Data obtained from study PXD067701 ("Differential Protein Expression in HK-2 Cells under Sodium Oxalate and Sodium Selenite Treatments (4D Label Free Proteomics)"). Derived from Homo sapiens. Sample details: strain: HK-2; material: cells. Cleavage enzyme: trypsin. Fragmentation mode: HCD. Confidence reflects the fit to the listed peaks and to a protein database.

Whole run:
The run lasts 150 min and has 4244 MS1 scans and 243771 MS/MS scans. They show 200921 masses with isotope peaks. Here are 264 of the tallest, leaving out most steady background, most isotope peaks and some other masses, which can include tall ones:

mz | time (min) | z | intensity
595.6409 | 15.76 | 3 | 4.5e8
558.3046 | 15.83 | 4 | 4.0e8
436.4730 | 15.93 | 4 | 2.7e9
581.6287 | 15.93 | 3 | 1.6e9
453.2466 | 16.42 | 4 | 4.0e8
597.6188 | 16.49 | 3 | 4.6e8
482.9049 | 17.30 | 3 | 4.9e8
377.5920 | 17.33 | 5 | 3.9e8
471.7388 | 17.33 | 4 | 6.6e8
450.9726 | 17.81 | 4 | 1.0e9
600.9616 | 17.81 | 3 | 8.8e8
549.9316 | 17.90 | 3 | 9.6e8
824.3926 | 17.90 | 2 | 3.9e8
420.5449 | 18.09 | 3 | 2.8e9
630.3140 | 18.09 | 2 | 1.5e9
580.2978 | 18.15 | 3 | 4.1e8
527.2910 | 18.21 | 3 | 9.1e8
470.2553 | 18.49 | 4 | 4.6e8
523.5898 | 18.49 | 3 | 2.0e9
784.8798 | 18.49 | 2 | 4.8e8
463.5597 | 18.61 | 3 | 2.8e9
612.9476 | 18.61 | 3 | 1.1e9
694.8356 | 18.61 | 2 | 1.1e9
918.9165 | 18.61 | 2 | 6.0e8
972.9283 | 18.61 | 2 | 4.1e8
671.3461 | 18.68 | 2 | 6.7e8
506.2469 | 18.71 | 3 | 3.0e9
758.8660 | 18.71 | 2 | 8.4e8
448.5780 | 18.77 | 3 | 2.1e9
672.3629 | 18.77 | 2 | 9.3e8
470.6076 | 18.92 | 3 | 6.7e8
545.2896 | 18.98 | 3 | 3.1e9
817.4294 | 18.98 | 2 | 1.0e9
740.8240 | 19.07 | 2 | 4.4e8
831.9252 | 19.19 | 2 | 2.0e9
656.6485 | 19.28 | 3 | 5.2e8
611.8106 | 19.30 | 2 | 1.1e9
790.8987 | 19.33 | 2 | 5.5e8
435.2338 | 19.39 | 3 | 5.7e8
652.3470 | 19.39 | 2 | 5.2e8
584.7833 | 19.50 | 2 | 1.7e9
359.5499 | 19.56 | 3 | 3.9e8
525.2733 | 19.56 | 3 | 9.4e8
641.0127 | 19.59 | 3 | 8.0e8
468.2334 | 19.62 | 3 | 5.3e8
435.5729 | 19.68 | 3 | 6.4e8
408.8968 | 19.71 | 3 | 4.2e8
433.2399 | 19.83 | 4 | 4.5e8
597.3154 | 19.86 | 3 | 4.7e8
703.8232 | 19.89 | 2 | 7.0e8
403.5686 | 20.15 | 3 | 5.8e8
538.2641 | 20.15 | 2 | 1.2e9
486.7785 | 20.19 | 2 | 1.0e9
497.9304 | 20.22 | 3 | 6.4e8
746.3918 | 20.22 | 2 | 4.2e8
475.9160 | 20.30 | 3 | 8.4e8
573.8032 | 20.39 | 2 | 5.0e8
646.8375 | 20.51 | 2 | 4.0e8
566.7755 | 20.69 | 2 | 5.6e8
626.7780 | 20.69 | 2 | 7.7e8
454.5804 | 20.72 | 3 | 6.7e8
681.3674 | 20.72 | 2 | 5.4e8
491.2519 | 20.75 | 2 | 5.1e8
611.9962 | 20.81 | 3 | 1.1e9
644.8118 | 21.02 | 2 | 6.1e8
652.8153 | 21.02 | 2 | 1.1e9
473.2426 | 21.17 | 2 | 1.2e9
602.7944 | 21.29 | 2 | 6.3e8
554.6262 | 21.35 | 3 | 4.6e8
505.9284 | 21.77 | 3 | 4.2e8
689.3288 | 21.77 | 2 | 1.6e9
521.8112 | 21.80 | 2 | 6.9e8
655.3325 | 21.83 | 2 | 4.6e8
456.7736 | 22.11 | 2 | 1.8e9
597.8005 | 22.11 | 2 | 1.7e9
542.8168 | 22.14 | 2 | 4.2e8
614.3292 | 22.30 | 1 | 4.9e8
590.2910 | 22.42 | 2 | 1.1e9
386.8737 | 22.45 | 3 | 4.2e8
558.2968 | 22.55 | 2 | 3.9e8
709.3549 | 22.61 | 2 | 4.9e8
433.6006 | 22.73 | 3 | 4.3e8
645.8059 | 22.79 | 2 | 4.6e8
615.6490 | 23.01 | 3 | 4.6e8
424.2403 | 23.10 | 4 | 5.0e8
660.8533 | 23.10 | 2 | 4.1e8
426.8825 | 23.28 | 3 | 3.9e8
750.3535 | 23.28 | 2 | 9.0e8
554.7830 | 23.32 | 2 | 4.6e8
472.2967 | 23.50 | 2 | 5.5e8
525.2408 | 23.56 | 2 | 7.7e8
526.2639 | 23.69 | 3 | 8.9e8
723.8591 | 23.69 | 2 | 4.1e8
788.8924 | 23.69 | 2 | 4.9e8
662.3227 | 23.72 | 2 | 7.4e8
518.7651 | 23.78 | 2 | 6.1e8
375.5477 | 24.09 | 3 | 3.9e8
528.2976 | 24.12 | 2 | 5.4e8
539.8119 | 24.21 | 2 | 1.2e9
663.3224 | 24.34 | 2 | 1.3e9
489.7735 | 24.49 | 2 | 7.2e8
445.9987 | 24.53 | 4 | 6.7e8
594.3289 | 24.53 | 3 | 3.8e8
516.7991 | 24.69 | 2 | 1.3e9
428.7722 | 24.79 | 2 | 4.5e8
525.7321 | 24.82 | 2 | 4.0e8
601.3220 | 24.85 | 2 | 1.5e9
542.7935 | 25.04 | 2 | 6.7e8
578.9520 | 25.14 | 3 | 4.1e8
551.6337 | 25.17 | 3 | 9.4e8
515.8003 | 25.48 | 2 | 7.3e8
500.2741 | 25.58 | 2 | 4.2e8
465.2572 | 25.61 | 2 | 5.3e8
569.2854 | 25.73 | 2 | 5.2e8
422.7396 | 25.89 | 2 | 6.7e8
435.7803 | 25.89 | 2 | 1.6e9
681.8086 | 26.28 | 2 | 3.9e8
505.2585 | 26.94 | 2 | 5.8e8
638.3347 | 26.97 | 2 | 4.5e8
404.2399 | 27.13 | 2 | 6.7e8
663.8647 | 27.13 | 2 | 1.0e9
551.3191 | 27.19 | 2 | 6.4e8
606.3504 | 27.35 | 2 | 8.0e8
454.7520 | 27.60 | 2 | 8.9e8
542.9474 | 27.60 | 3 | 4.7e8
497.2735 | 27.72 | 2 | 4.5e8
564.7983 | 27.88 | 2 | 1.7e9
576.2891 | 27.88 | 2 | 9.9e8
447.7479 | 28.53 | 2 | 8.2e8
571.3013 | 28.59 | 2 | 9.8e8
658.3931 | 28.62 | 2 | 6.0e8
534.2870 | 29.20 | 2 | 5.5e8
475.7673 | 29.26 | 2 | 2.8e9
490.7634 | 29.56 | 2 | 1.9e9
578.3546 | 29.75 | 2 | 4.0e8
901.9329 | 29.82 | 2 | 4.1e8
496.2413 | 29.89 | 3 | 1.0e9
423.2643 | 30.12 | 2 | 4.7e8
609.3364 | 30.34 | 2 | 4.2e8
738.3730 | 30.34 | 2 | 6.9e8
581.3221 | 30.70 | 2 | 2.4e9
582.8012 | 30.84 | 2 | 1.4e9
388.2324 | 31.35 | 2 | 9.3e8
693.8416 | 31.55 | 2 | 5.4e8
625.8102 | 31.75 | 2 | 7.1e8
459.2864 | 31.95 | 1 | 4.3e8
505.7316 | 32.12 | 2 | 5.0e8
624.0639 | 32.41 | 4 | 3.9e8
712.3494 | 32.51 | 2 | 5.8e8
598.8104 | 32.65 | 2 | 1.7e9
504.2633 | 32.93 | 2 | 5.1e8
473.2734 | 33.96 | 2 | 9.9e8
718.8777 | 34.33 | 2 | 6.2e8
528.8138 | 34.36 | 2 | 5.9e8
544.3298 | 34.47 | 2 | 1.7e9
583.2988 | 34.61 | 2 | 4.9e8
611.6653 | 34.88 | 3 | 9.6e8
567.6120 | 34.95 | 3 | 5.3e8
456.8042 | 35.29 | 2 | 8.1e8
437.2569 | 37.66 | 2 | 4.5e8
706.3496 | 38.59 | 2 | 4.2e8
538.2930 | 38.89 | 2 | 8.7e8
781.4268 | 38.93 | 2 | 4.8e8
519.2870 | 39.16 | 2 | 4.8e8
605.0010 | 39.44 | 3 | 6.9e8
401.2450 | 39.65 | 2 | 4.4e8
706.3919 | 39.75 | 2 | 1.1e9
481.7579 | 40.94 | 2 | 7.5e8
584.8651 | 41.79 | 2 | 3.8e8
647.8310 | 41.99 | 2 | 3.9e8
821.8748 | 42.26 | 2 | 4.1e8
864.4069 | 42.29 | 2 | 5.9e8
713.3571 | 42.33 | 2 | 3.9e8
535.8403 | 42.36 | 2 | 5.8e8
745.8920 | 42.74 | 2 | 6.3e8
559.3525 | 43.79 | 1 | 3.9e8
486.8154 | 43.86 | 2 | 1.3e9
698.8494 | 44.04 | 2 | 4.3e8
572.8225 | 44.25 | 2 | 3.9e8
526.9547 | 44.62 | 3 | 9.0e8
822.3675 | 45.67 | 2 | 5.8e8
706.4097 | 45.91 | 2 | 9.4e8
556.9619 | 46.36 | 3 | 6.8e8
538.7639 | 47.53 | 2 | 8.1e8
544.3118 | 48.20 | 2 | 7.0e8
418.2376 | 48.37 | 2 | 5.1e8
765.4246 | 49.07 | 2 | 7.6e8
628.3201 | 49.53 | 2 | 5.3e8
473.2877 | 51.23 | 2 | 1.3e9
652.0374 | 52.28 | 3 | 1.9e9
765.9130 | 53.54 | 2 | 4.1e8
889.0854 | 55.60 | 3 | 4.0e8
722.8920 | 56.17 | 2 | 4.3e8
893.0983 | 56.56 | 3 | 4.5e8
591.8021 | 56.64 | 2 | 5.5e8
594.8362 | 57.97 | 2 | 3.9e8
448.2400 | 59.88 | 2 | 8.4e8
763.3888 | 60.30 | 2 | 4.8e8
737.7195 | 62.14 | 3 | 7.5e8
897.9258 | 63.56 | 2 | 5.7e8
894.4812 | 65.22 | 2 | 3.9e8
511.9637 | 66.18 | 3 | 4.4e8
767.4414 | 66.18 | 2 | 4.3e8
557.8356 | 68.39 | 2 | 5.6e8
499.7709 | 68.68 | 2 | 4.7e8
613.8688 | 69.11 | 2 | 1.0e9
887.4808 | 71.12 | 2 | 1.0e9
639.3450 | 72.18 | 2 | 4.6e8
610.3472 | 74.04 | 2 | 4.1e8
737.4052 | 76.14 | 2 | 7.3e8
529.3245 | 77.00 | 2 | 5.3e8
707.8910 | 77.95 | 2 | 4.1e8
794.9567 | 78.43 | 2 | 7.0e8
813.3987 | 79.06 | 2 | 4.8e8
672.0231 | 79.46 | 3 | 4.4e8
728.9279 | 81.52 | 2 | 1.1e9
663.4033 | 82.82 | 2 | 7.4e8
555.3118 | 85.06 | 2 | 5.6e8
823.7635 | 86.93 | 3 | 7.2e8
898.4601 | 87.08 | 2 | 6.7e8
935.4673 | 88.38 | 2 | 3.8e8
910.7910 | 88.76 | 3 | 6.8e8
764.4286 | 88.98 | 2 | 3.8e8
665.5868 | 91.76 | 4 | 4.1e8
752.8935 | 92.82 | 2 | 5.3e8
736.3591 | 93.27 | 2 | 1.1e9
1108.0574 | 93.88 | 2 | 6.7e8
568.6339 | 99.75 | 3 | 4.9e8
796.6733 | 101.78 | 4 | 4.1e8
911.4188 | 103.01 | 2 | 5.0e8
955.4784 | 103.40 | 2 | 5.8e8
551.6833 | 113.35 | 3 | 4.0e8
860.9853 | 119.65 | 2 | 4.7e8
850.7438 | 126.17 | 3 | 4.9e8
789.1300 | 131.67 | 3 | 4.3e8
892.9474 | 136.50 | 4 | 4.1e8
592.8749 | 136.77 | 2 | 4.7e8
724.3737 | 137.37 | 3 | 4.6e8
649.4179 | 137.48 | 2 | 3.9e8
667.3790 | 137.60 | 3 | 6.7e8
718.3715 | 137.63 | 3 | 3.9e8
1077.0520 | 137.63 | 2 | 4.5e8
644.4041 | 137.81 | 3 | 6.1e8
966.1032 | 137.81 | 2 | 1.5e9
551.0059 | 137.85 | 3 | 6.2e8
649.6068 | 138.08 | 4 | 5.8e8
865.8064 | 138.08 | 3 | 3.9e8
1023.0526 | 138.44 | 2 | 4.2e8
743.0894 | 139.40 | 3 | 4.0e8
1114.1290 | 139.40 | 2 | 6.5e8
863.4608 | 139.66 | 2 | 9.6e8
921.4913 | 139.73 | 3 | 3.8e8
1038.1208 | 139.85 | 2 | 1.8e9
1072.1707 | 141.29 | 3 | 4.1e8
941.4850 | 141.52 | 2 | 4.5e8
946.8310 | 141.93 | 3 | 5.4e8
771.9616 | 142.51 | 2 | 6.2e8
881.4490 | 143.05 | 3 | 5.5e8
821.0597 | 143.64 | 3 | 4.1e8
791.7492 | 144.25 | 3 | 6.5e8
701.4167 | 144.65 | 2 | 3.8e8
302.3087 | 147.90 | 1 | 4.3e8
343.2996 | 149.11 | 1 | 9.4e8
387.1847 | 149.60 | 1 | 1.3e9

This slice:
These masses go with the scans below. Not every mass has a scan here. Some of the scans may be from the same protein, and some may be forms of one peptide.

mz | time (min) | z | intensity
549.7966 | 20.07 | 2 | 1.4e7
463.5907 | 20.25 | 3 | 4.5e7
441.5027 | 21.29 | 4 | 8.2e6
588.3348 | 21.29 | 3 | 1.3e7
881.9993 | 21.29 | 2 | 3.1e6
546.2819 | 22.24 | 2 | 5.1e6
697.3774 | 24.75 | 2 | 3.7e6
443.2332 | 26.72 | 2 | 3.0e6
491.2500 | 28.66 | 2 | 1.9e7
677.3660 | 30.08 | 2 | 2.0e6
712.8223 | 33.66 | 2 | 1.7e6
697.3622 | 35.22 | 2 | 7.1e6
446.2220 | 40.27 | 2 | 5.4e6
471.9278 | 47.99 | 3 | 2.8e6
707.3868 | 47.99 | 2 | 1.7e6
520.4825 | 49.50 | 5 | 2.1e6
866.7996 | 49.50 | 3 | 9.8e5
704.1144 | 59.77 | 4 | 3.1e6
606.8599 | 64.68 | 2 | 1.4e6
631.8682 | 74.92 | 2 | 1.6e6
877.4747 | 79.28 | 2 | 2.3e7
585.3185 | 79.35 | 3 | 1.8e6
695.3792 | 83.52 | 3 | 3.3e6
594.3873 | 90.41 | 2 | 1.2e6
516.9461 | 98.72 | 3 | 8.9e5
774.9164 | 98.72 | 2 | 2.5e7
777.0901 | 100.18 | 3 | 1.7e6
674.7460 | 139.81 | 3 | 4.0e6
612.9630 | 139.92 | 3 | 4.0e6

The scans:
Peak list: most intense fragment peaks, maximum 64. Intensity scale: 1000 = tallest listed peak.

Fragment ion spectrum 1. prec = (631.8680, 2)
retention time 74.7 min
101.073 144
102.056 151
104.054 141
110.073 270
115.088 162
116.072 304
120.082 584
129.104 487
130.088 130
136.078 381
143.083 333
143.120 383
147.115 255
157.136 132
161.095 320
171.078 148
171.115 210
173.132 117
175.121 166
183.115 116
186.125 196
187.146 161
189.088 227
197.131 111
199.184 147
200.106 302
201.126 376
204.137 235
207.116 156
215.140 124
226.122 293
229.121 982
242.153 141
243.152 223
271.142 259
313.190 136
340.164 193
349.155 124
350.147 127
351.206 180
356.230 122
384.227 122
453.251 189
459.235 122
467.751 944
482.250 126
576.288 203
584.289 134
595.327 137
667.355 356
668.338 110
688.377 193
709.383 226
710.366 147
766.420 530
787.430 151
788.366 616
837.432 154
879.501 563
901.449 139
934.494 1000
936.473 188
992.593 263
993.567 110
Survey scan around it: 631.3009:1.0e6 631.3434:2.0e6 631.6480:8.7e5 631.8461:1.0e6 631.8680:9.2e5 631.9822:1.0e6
Proposed peptide: AAGALLVYDITR
Reliability: 99%
Alternative assignments: none close
Protein: Ras-related protein Rab-2A (RAB2A, P61019) (or a close relative)
Annotation:
175.121 y(1)
667.355 y(5)
766.420 y(6)
879.501 y(7)
992.593 y(8)
143.083 b(2)
200.106 b(3)
271.142 b(4)
384.227 b(5)
115.088 a(2)
136.078 imm Y

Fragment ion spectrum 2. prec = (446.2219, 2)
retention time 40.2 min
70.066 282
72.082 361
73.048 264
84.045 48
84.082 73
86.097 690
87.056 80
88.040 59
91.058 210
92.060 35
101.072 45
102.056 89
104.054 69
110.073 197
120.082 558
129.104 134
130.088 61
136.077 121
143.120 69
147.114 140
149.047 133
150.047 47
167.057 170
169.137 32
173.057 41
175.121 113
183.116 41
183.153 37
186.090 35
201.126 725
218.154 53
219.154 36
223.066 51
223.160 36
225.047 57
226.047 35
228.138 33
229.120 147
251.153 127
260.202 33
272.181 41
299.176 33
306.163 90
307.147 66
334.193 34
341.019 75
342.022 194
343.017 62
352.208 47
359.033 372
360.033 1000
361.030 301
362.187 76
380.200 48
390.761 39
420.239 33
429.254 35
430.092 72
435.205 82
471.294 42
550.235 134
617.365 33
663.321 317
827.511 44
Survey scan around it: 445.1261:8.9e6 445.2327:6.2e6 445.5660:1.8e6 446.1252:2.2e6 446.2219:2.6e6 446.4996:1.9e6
Proposed peptide: DILDEMR
Reliability: 75%
Alternative assignments: anything else (prob. 25%)
Protein: Protein enabled homolog (ENAH, Q8N8S7), if the peptide is right
Annotation:
175.121 y(1)
306.163 y(2)
435.205 y(3)
550.235 y(4)
663.321 y(5)
229.120 b(2)
88.040 a(1)
201.126 a(2)
84.045 imm E-H2O
86.097 imm L/I
102.056 imm E
104.054 imm M

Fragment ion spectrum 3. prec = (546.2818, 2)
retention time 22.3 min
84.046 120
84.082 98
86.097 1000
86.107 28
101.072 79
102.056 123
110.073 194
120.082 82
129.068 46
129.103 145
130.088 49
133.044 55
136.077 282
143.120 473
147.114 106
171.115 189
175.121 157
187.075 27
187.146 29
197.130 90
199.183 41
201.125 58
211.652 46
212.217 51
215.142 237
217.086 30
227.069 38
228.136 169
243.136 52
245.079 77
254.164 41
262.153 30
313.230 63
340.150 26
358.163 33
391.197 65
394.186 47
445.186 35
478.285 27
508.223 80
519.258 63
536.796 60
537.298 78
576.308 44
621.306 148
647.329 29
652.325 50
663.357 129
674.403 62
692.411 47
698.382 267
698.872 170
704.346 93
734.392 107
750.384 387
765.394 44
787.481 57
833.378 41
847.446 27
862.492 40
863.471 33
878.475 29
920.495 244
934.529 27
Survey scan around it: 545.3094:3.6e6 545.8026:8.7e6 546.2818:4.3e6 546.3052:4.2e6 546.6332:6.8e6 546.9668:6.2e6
Proposed peptide: EDIIINC(+57.02)SK
Reliability: 99%
Alternative assignments: none close
Protein: DNA topoisomerase 1 (TOP1, P11387)
Annotation:
147.114 y(1)
508.223 y(4)
621.306 y(5)
734.392 y(6)
245.079 b(2)
358.163 b(3)
698.382 b(6)
129.103 y(1)-H2O
130.088 y(1)-NH3
227.069 b(2)-H2O
340.150 b(3)-H2O
102.056 a(1)
217.086 a(2)
84.046 imm E-H2O
84.082 imm K-NH3
86.097 imm L/I
133.044 imm C(cam)

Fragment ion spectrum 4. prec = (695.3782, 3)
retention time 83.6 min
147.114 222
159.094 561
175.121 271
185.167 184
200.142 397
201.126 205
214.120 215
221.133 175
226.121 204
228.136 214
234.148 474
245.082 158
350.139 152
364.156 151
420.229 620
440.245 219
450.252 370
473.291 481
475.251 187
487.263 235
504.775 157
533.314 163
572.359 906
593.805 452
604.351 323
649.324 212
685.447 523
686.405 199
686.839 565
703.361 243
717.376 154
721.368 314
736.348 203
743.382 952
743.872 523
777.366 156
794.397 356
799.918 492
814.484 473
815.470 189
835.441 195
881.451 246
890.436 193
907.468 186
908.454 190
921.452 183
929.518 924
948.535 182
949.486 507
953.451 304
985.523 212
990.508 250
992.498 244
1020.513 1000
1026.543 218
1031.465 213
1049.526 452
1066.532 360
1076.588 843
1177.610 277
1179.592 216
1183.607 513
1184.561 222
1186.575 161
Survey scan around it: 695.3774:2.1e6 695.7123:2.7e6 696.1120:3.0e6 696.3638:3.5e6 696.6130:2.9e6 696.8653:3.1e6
Proposed peptide: NIK(+43.01)HSGNITFDEIVNIAR
Reliability: 90%
Alternative assignments: none close
Protein: Large ribosomal subunit protein uL11 (RPL12, P30050)
Annotation:
175.121 y(1)
473.291 y(4)
572.359 y(5)
685.447 y(6)
814.484 y(7)
929.518 y(8)
1076.588 y(9)
1177.610 y(10)
985.523 y(17)++
228.136 b(2)
794.397 b(7)
907.468 b(8)
504.775 b(9)++
777.366 b(7)-NH3
890.436 b(8)-NH3
990.508 b(9)-H2O
200.142 a(2)
364.156 internal-TFD

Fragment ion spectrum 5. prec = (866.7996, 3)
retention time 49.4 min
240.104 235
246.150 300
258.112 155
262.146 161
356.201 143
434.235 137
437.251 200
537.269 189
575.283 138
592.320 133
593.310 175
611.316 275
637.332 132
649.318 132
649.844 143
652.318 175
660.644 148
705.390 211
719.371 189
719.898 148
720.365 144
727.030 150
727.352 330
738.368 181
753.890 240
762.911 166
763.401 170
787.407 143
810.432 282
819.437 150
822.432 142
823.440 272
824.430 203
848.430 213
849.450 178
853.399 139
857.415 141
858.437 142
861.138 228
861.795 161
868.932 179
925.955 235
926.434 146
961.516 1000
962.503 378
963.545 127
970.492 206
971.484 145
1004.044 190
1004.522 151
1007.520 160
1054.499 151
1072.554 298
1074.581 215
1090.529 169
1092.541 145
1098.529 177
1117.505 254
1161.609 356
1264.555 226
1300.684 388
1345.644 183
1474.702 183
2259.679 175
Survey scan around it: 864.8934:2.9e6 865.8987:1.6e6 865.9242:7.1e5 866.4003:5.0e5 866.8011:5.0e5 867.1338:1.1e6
Proposed peptide: AGLNVHNSHVTGLHSLPIVSMTADK
Reliability: 90%
Alternative assignments: none close
Protein: General transcription factor 3C polypeptide 4 (GTF3C4, Q9UKN8)
Annotation:
961.516 y(9)
1074.581 y(10)
1161.609 y(11)
649.844 y(12)++
1072.554 y(20)++
592.320 b(6)
1300.684 b(13)
719.371 b(14)++
819.437 b(16)++
437.251 b(5)-H2O
575.283 b(6)-NH3
753.890 b(15)-H2O++
810.432 b(16)-H2O++

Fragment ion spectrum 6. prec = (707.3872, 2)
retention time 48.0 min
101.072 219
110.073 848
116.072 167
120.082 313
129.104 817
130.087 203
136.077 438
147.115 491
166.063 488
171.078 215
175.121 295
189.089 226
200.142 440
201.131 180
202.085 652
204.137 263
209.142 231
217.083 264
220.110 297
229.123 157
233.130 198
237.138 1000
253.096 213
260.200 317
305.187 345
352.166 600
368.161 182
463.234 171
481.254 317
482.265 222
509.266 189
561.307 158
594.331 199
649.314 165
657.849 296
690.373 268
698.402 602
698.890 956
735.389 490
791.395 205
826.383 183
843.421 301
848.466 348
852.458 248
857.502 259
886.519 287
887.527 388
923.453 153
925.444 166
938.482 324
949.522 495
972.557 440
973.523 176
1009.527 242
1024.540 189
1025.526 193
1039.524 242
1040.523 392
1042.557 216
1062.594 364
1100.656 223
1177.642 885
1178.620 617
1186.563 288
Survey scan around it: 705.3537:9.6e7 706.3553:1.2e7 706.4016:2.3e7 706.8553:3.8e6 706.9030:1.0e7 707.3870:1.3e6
Proposed peptide: VHDLTIGVEFGAR
Reliability: 99%
Alternative assignments: none close
Protein: Ras-related protein Rab-2A (RAB2A, P61019) (or a close relative)
Annotation:
175.121 y(1)
735.389 y(7)
848.466 y(8)
949.522 y(9)
1062.594 y(10)
1177.642 y(11)
657.849 y(12)++
237.138 b(2)
352.166 b(3)
209.142 a(2)
110.073 imm H
120.082 imm F

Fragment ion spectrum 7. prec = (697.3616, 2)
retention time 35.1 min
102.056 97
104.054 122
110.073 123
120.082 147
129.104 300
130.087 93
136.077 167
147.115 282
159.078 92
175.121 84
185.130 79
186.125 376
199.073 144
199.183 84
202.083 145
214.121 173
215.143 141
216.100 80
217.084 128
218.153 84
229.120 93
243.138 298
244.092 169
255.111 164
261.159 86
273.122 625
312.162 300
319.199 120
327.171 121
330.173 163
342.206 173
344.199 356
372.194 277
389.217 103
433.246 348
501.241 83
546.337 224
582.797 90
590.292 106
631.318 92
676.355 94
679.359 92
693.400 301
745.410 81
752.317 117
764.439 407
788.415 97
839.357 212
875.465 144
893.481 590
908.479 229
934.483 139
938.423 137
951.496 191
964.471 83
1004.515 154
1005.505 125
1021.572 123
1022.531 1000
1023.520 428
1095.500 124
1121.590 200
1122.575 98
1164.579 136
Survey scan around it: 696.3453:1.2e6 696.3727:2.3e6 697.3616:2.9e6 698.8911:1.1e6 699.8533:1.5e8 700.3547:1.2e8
Proposed peptide: ASNVEEAFINTAK
Reliability: 99%
Alternative assignments: none close
Protein: Ras-related protein Rab-2A (RAB2A, P61019)
Annotation:
147.115 y(1)
218.153 y(2)
319.199 y(3)
433.246 y(4)
546.337 y(5)
693.400 y(6)
764.439 y(7)
893.481 y(8)
1022.531 y(9)
1121.590 y(10)
159.078 b(2)
273.122 b(3)
372.194 b(4)
501.241 b(5)
129.104 y(1)-H2O
130.087 y(1)-NH3
875.465 y(8)-H2O
1004.515 y(9)-H2O
1005.505 y(9)-NH3
255.111 b(3)-H2O
344.199 a(4)
186.125 internal-NV-CO
202.083 internal-SN
214.121 internal-NV
216.100 internal-NT
229.120 internal-VE
102.056 imm E
120.082 imm F

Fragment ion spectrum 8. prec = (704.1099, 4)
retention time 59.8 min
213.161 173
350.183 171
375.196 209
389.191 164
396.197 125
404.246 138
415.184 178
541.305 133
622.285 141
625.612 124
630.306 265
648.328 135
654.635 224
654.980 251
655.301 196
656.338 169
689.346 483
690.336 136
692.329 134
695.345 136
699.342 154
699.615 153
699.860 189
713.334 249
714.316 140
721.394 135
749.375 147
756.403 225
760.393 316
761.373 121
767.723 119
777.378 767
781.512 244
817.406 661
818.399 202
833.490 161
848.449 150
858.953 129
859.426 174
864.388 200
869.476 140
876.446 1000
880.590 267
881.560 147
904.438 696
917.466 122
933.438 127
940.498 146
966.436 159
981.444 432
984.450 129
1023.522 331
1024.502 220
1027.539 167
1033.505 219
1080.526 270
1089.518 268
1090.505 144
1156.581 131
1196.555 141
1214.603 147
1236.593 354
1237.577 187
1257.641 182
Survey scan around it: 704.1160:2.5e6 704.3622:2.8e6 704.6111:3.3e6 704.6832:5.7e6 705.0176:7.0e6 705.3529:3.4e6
Proposed peptide: PSVYHEPSSIGSMALTESALSQHGLSK
Reliability: 90%
Alternative assignments: none close
Protein: Hyccin (HYCC1, Q9BYI3)
Annotation:
404.246 y(4)
541.305 y(5)
756.403 y(7)
869.476 y(8)
1027.539 y(10)
1156.581 y(11)
1257.641 y(12)
721.394 y(14)++
713.334 b(6)
984.450 b(9)
966.436 b(9)-H2O
1196.555 b(23)-H2O++

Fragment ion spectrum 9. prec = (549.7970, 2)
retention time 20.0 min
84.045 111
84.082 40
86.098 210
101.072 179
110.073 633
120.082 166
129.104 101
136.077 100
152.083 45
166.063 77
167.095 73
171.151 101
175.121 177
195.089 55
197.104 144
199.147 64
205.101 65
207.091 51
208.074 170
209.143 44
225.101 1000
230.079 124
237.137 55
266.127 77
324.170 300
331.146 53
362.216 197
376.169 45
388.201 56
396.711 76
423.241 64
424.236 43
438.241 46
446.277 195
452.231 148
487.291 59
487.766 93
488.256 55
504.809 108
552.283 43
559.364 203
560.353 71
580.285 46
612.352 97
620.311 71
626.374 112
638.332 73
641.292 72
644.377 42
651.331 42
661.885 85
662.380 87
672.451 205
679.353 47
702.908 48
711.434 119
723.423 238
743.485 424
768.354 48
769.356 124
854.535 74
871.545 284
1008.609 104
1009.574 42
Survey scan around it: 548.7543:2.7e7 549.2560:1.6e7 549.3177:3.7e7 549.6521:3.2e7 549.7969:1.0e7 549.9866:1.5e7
Proposed peptide: FGGNPPVTGPR
Reliability: 45%
Alternative assignments: anything else (prob. 55%)
Protein: DNA-directed RNA polymerase I subunit RPA34 (POLR1G, O15446), if the peptide is right
Annotation:
175.121 y(1)
626.374 y(6)
723.423 y(7)
362.216 y(7)++
651.331 b(7)-H2O
120.082 imm F

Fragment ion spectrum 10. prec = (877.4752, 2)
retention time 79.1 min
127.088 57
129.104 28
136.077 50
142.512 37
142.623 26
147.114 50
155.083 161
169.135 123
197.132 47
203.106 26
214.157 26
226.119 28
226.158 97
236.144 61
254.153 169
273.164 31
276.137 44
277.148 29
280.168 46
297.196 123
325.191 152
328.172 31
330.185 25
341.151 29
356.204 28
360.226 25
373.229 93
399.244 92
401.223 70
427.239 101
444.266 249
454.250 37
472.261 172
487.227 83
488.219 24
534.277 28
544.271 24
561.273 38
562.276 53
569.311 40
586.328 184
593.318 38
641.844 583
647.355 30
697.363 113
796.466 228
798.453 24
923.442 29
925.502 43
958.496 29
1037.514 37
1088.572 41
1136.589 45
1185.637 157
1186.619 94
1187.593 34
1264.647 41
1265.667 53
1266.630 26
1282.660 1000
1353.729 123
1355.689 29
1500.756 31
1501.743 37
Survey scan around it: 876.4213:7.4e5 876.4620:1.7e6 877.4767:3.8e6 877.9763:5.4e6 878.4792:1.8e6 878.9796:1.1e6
Proposed peptide: GPVFAPPYEPLPENVK
Reliability: 99%
Alternative assignments: none close
Protein: DNA topoisomerase 1 (TOP1, P11387)
Annotation:
147.114 y(1)
360.226 y(3)
586.328 y(5)
796.466 y(7)
925.502 y(8)
1088.572 y(9)
1185.637 y(10)
593.318 y(10)++
641.844 y(11)++
1353.729 y(12)
155.083 b(2)
254.153 b(3)
401.223 b(4)
472.261 b(5)
569.311 b(6)
1265.667 b(12)
129.104 y(1)-H2O
236.144 b(3)-H2O
454.250 b(5)-H2O
1037.514 b(10)-H2O
127.088 a(2)
226.158 a(3)
373.229 a(4)
444.266 a(5)
169.135 internal-PV-CO
197.132 internal-PV
341.151 internal-PEN
487.227 internal-PPYE
697.363 internal-PPYEPL
136.077 imm Y

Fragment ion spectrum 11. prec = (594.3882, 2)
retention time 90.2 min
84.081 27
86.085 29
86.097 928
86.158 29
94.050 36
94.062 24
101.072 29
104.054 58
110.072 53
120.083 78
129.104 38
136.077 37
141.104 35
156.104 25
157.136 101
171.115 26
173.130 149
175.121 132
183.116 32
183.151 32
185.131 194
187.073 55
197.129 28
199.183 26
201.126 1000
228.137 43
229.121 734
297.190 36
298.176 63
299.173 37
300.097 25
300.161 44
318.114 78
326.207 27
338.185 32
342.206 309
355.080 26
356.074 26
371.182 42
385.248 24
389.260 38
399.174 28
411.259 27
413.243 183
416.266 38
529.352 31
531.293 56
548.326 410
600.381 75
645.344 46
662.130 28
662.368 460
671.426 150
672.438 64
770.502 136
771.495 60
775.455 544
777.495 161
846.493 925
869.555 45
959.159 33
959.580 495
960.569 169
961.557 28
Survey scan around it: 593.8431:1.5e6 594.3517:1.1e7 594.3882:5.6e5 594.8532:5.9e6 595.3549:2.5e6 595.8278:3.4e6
Proposed peptide: no confident match

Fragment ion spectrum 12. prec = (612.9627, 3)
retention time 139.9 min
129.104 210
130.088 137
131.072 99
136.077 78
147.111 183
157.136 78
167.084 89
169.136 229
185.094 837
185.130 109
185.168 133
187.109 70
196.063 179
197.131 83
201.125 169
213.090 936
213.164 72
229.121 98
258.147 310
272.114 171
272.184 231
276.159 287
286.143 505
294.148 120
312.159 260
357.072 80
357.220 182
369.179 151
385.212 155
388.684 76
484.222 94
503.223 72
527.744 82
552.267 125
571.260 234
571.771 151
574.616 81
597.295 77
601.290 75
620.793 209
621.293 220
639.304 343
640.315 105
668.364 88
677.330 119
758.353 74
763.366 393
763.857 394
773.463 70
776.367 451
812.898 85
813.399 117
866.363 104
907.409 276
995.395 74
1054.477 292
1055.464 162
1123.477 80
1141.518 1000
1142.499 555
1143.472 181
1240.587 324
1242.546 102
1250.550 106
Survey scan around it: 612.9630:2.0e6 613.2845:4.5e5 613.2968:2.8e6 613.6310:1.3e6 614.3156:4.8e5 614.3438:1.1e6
Proposed peptide: DPVGDIVSFMHSFEEK
Reliability: 99%
Alternative assignments: none close
Protein: FAS-associated factor 2 (FAF2, Q96CS3)
Annotation:
147.111 y(1)
276.159 y(2)
552.267 y(4)
639.304 y(5)
776.367 y(6)
388.684 y(6)++
907.409 y(7)
1054.477 y(8)
527.744 y(8)++
1141.518 y(9)
571.260 y(9)++
1240.587 y(10)
620.793 y(10)++
677.330 y(11)++
763.366 y(13)++
812.898 y(14)++
574.616 y(15)+++
213.090 b(2)
312.159 b(3)
369.179 b(4)
597.295 b(6)
129.104 y(1)-H2O
130.088 y(1)-NH3
258.147 y(2)-H2O
621.293 y(5)-H2O
758.353 y(6)-H2O
294.148 b(3)-H2O
185.094 a(2)
169.136 internal-PV-CO
185.168 internal-IV-CO
187.109 internal-VS
197.131 internal-PV
201.125 internal-DI-CO
213.164 internal-IV
229.121 internal-DI
286.143 internal-GDI
385.212 internal-VGDI
813.399 y(14)++ isotope

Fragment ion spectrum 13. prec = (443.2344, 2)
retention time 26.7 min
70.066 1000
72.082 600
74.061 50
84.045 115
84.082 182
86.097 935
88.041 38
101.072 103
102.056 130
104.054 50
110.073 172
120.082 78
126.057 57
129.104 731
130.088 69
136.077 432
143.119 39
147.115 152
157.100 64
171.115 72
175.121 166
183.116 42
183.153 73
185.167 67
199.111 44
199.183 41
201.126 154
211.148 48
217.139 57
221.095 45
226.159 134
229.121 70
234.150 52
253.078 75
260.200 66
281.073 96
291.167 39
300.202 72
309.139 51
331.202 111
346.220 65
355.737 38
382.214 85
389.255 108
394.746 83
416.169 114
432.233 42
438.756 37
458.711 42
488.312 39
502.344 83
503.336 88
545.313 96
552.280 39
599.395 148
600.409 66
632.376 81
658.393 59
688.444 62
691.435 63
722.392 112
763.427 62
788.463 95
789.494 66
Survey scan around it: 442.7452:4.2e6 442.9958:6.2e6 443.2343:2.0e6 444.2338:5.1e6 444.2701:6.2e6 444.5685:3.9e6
Proposed peptide: YGLNFGSK
Reliability: 75%
Alternative assignments: anything else (prob. 25%)
Protein: Protein enabled homolog (ENAH, Q8N8S7), if the peptide is right
Annotation:
147.115 y(1)
234.150 y(2)
291.167 y(3)
552.280 y(5)
722.392 y(7)
221.095 b(2)
129.104 y(1)-H2O
130.088 y(1)-NH3
84.082 imm K-NH3
86.097 imm L/I
120.082 imm F
136.077 imm Y

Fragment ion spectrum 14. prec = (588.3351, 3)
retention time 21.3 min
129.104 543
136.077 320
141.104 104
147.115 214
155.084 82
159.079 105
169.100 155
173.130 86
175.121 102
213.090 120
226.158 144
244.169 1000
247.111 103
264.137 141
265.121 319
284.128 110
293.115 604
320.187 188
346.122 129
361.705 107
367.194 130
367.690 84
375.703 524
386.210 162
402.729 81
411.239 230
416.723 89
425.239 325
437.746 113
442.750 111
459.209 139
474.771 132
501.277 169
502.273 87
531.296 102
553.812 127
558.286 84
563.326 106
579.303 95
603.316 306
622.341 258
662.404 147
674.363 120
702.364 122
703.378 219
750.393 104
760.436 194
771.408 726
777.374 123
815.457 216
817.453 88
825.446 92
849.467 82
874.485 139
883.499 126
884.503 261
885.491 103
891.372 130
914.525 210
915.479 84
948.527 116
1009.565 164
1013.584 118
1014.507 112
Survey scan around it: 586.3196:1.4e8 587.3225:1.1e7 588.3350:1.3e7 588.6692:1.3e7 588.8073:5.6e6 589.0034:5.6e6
Proposed peptide: KIQDHQVVINC(+57.02)AIPK
Reliability: 99%
Alternative assignments: none close
Protein: Protein enabled homolog (ENAH, Q8N8S7)
Annotation:
147.115 y(1)
244.169 y(2)
702.364 y(6)
815.457 y(7)
914.525 y(8)
1013.584 y(9)
622.341 b(5)
750.393 b(6)
375.703 b(6)++
849.467 b(7)
425.239 b(7)++
948.527 b(8)
474.771 b(8)++
129.104 y(1)-H2O
226.158 y(2)-H2O
367.194 b(6)-NH3++
416.723 b(7)-NH3++
346.122 internal-NC(+57.02)A
459.209 internal-INC(+57.02)A

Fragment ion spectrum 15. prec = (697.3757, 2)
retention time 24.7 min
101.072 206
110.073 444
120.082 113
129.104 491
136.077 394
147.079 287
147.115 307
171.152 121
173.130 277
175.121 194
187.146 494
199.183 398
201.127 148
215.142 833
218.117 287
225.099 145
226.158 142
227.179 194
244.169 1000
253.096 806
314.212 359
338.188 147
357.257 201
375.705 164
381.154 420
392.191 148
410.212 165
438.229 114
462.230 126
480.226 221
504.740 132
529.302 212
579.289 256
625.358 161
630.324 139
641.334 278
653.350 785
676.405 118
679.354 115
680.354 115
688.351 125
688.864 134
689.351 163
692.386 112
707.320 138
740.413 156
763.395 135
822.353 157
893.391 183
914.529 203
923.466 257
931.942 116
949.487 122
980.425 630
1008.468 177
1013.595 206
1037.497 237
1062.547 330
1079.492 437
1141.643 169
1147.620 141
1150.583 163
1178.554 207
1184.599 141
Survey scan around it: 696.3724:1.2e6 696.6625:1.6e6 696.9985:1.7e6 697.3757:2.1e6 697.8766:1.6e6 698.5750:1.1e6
Compared with scan 14, this peptide measures about 369.25 Da lighter. Recurring here: scan 14's y(1), y(2), y(8) and y(9). Moved by the same mass: scan 14's b(5) to 253.096 (b(2) here), b(6) to 381.154 (b(3) here), b(7) to 480.226 (b(4) here), b(8) to 579.289 (b(5) here).
Proposed peptide: DHQVVINC(+57.02)AIPK
Reliability: 99%
Alternative assignments: none close
Protein: Protein enabled homolog (ENAH, Q8N8S7)
Annotation:
147.115 y(1)
244.169 y(2)
357.257 y(3)
914.529 y(8)
1013.595 y(9)
1141.643 y(10)
253.096 b(2)
381.154 b(3)
480.226 b(4)
579.289 b(5)
692.386 b(6)
1037.497 b(9)
1150.583 b(10)
129.104 y(1)-H2O
226.158 y(2)-H2O
225.099 a(2)
688.864 p-NH3++
101.072 imm Q
110.073 imm H

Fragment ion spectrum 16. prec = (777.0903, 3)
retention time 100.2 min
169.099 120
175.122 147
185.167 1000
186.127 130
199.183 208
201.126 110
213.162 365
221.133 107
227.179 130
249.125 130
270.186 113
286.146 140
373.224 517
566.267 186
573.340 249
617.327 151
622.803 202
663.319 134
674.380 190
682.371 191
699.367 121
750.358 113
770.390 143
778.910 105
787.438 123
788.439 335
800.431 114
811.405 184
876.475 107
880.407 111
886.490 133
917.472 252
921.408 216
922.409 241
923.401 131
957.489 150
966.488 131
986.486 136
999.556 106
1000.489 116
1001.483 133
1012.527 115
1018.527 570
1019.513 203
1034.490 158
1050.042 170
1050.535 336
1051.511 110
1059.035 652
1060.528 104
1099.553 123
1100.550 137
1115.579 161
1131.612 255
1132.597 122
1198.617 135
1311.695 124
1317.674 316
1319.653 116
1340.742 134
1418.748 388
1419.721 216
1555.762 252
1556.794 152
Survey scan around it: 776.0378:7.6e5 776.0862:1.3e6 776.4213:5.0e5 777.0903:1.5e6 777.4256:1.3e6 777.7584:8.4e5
Proposed peptide: VLGEVYLHTWITENTSIPTR
Reliability: 99%
Alternative assignments: none close
Protein: General transcription factor 3C polypeptide 4 (GTF3C4, Q9UKN8)
Annotation:
175.122 y(1)
373.224 y(3)
573.340 y(5)
674.380 y(6)
788.439 y(7)
917.472 y(8)
1018.527 y(9)
1131.612 y(10)
1317.674 y(11)
1418.748 y(12)
1555.762 y(13)
1059.035 y(18)++
1115.579 y(19)++
213.162 b(2)
270.186 b(3)
1012.527 b(9)
1198.617 b(10)
1311.695 b(11)
1000.489 y(9)-H2O
1001.483 y(9)-NH3
957.489 y(16)-NH3++
1050.042 y(18)-H2O++
1050.535 y(18)-NH3++
185.167 a(2)
201.126 internal-SI

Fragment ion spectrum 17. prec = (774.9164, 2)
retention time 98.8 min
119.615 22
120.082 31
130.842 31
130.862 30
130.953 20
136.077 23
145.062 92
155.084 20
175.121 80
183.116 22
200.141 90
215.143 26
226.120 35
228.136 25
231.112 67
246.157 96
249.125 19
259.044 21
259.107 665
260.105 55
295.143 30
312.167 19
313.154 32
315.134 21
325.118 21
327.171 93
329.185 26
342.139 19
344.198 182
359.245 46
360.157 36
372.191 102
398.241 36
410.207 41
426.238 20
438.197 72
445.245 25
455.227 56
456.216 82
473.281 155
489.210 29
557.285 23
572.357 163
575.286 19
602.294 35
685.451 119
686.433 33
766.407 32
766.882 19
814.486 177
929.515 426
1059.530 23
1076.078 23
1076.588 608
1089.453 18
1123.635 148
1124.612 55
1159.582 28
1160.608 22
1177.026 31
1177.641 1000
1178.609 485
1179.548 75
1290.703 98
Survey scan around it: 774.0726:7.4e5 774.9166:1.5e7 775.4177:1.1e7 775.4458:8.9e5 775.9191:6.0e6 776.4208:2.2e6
Against scan 4, the neutral mass is about 535.29 Da lighter. The peaks in common include that scan's y(1), y(5), y(7), y(8) and y(9). Moved by the same mass: that scan's b(7) to 259.107 (b(3) here).
Proposed peptide: SGNITFDEIVNIAR
Reliability: 99%
Alternative assignments: none close
Protein: Large ribosomal subunit protein uL11 (RPL12, P30050)
Annotation:
175.121 y(1)
246.157 y(2)
359.245 y(3)
572.357 y(5)
814.486 y(7)
929.515 y(8)
1076.588 y(9)
1177.641 y(10)
145.062 b(2)
259.107 b(3)
372.191 b(4)
1160.608 y(10)-NH3
455.227 b(5)-H2O
456.216 b(5)-NH3
602.294 b(6)-H2O
231.112 a(3)
344.198 a(4)
200.141 internal-NI-CO
215.143 internal-IT
228.136 internal-NI
249.125 internal-TF
329.185 internal-NIT
398.241 internal-VNIA
120.082 imm F

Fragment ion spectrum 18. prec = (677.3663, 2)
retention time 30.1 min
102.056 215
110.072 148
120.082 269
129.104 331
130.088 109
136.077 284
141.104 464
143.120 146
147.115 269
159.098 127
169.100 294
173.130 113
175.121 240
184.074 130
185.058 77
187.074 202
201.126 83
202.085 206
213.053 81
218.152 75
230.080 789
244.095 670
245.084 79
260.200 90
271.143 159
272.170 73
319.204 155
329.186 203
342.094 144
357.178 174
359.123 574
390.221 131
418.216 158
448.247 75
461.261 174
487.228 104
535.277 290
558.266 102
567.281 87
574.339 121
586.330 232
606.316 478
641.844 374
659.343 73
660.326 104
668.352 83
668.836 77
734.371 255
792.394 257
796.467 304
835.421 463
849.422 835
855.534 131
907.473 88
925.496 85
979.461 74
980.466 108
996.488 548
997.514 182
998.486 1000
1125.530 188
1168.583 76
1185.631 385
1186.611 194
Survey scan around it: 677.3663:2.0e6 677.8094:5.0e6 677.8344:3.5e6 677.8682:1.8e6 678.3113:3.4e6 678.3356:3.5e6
Relative to scan 10, the neutral mass is about 400.22 Da lighter. Shared peaks include that scan's y(1), y(5), y(7), y(8), y(10) and y(11)++.
Proposed peptide: APPYEPLPENVK
Reliability: 99%
Alternative assignments: none close
Protein: DNA topoisomerase 1 (TOP1, P11387)
Annotation:
147.115 y(1)
586.330 y(5)
796.467 y(7)
925.496 y(8)
1185.631 y(10)
641.844 y(11)++
169.100 b(2)
558.266 b(5)
129.104 y(1)-H2O
130.088 y(1)-NH3
390.221 y(7)-NH3++
1168.583 y(10)-NH3
141.104 a(2)
668.352 p-H2O++
487.228 internal-PPYE
102.056 imm E
136.077 imm Y

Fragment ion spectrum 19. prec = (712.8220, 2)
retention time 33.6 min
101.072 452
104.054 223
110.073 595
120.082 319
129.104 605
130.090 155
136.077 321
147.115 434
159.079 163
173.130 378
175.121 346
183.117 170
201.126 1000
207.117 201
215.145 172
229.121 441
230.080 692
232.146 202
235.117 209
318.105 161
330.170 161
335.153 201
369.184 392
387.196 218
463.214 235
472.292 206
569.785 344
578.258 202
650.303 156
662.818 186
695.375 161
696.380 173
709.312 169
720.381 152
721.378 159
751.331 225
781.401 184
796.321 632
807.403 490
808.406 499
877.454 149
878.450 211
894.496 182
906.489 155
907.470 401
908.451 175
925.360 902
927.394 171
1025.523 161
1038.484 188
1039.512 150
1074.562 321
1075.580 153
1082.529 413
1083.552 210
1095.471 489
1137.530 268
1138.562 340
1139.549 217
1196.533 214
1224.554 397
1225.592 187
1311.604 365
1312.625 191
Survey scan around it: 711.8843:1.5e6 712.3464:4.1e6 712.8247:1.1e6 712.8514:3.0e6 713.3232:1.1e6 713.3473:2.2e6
Proposed peptide: DLTGIESMDQC(+57.02)R
Reliability: 99%
Alternative assignments: none close
Protein: FAS-associated factor 2 (FAF2, Q96CS3)
Annotation:
175.121 y(1)
335.153 y(2)
463.214 y(3)
796.321 y(6)
925.360 y(7)
1095.471 y(9)
229.121 b(2)
330.170 b(3)
387.196 b(4)
369.184 b(4)-H2O
201.126 a(2)
101.072 imm Q
104.054 imm M

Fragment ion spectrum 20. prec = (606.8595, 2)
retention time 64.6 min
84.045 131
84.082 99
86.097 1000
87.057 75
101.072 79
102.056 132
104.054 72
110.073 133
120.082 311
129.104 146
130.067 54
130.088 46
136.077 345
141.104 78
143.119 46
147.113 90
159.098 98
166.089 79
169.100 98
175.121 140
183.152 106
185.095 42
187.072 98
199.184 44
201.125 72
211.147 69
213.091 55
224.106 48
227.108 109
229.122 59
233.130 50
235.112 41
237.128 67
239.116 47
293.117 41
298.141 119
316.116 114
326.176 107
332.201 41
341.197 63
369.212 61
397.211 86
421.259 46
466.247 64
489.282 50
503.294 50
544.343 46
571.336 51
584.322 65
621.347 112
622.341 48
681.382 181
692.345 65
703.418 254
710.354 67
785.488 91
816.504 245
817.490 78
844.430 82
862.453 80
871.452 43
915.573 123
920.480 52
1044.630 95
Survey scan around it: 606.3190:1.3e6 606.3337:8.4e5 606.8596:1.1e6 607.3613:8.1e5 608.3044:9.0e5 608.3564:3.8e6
Proposed peptide: APEVISLINTR
Reliability: 99%
Alternative assignments: none close
Protein: FAS-associated factor 2 (FAF2, Q96CS3)
Annotation:
175.121 y(1)
503.294 y(4)
703.418 y(6)
816.504 y(7)
915.573 y(8)
1044.630 y(9)
571.336 y(10)++
169.100 b(2)
298.141 b(3)
397.211 b(4)
141.104 a(2)
326.176 internal-PEV
84.045 imm E-H2O
86.097 imm L/I
87.057 imm N
102.056 imm E

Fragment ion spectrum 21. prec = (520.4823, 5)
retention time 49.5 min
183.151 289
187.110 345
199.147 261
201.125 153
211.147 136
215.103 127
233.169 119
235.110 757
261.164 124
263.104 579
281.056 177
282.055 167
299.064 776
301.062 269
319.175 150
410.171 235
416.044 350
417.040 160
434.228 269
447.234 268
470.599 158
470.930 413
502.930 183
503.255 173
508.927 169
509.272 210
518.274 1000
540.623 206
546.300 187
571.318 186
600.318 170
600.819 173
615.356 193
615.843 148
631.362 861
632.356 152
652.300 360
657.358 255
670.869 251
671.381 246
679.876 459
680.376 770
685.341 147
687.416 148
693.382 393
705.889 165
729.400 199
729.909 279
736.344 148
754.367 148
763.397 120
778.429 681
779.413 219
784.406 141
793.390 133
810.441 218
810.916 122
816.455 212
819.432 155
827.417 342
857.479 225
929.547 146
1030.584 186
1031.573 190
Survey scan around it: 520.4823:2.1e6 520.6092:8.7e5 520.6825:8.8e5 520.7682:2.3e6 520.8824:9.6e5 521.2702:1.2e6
Proposed peptide: AGLNVHNSHVTGLHSLPIVSMTADK
Reliability: 60%
Alternative assignments: anything else (prob. 40%)
Protein: General transcription factor 3C polypeptide 4 (GTF3C4, Q9UKN8), if the peptide is right
Annotation:
434.228 y(4)
652.300 y(6)
793.390 b(8)
508.927 b(15)+++
819.432 b(16)++
754.367 b(15)-NH3++
810.916 b(16)-NH3++

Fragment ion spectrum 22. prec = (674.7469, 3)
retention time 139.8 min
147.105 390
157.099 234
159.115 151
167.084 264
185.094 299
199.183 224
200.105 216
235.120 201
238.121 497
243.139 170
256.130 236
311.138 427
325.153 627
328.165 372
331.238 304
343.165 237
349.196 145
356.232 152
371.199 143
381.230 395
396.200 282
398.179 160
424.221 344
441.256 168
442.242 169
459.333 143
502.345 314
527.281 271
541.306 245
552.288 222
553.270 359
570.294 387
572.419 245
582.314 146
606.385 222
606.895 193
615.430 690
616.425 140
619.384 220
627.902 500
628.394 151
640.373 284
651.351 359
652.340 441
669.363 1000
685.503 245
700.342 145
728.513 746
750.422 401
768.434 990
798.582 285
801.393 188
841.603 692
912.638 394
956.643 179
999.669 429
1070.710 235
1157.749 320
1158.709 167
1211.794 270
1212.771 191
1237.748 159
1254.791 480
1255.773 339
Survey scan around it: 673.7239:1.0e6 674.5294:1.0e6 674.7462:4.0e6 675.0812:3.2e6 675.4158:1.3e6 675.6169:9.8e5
Proposed peptide: QAQIEVVPSASALIIK(+43.01)ALK
Reliability: 90%
Alternative assignments: none close
Protein: Large ribosomal subunit protein uL11 (RPL12, P30050)
Annotation:
331.238 y(3)
502.345 y(4)
615.430 y(5)
728.513 y(6)
841.603 y(7)
912.638 y(8)
999.669 y(9)
1070.710 y(10)
1157.749 y(11)
1254.791 y(12)
627.902 y(12)++
200.105 b(2)
328.165 b(3)
441.256 b(4)
570.294 b(5)
669.363 b(6)
768.434 b(7)
1237.748 y(12)-NH3
619.384 y(12)-NH3++
311.138 b(3)-NH3
424.221 b(4)-NH3
552.288 b(5)-H2O
553.270 b(5)-NH3
651.351 b(6)-H2O
652.340 b(6)-NH3
750.422 b(7)-H2O
157.099 internal-PS-CO
167.084 internal-PS-H2O
185.094 internal-PS
238.121 internal-PSA-H2O
243.139 internal-IE
256.130 internal-PSA
343.165 internal-PSAS
356.232 internal-IK(+43.01)A
371.199 internal-QIE

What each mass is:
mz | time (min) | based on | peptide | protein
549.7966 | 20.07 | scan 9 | FGGNPPVTGPR (only a guess) | POLR1G, if the peptide is right
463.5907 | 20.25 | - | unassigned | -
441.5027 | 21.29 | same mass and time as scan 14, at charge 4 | KIQDHQVVINC(+57.02)AIPK | ENAH
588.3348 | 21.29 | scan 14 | KIQDHQVVINC(+57.02)AIPK | ENAH
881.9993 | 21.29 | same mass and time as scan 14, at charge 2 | KIQDHQVVINC(+57.02)AIPK | ENAH
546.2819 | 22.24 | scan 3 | EDIIINC(+57.02)SK | TOP1
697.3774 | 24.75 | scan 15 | DHQVVINC(+57.02)AIPK | ENAH
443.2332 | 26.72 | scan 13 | YGLNFGSK (uncertain) | ENAH, if the peptide is right
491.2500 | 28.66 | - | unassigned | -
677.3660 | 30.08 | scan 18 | APPYEPLPENVK | TOP1
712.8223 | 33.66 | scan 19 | DLTGIESMDQC(+57.02)R | FAF2
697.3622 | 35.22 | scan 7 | ASNVEEAFINTAK | RAB2A
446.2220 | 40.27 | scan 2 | DILDEMR (uncertain) | ENAH, if the peptide is right
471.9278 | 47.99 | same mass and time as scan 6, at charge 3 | VHDLTIGVEFGAR | RAB2A (or a close relative)
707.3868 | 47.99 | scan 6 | VHDLTIGVEFGAR | RAB2A (or a close relative)
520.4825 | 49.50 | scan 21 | AGLNVHNSHVTGLHSLPIVSMTADK (uncertain) | GTF3C4, if the peptide is right
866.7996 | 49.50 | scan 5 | AGLNVHNSHVTGLHSLPIVSMTADK | GTF3C4
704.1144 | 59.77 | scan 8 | PSVYHEPSSIGSMALTESALSQHGLSK | HYCC1
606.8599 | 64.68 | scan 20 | APEVISLINTR | FAF2
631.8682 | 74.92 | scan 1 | AAGALLVYDITR | RAB2A (or a close relative)
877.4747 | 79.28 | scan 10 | GPVFAPPYEPLPENVK | TOP1
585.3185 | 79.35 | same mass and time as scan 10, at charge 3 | GPVFAPPYEPLPENVK | TOP1
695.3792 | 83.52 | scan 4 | NIK(+43.01)HSGNITFDEIVNIAR | RPL12
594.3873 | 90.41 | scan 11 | unassigned | -
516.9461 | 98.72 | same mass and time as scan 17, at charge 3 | SGNITFDEIVNIAR | RPL12
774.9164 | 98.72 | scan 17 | SGNITFDEIVNIAR | RPL12
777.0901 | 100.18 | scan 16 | VLGEVYLHTWITENTSIPTR | GTF3C4
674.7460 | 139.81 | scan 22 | QAQIEVVPSASALIIK(+43.01)ALK | RPL12
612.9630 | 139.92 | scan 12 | DPVGDIVSFMHSFEEK | FAF2

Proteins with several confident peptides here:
- Scans 1, 6 and 7: 3 peptides of Ras-related protein Rab-2A (RAB2A, P61019). These scans cover residues 34-46, 79-90 and 153-165 of its 212 residues. 2 of the peptides could also come from a close relative.
- Scans 3, 10 and 18: 3 peptides of DNA topoisomerase 1 (TOP1, P11387). These scans cover residues 224-239 and 380-388 of its 765 residues.
- Scans 4, 17 and 22: 3 peptides of Large ribosomal subunit protein uL11 (RPL12, P30050). These scans cover residues 68-86 and 97-114 of its 165 residues.
- Scans 5 and 16: 2 peptides of General transcription factor 3C polypeptide 4 (GTF3C4, Q9UKN8). These scans cover residues 409-433 and 691-710 of its 822 residues. Scan 21 may belong here too.
- Scans 12, 19 and 20: 3 peptides of FAS-associated factor 2 (FAF2, Q96CS3). These scans cover residues 22-33, 131-146 and 195-205 of its 445 residues.
- Scans 14 and 15: 2 peptides of Protein enabled homolog (ENAH, Q8N8S7). These scans cover residues 52-66 of its 591 residues. Scans 2 and 13 may belong here too.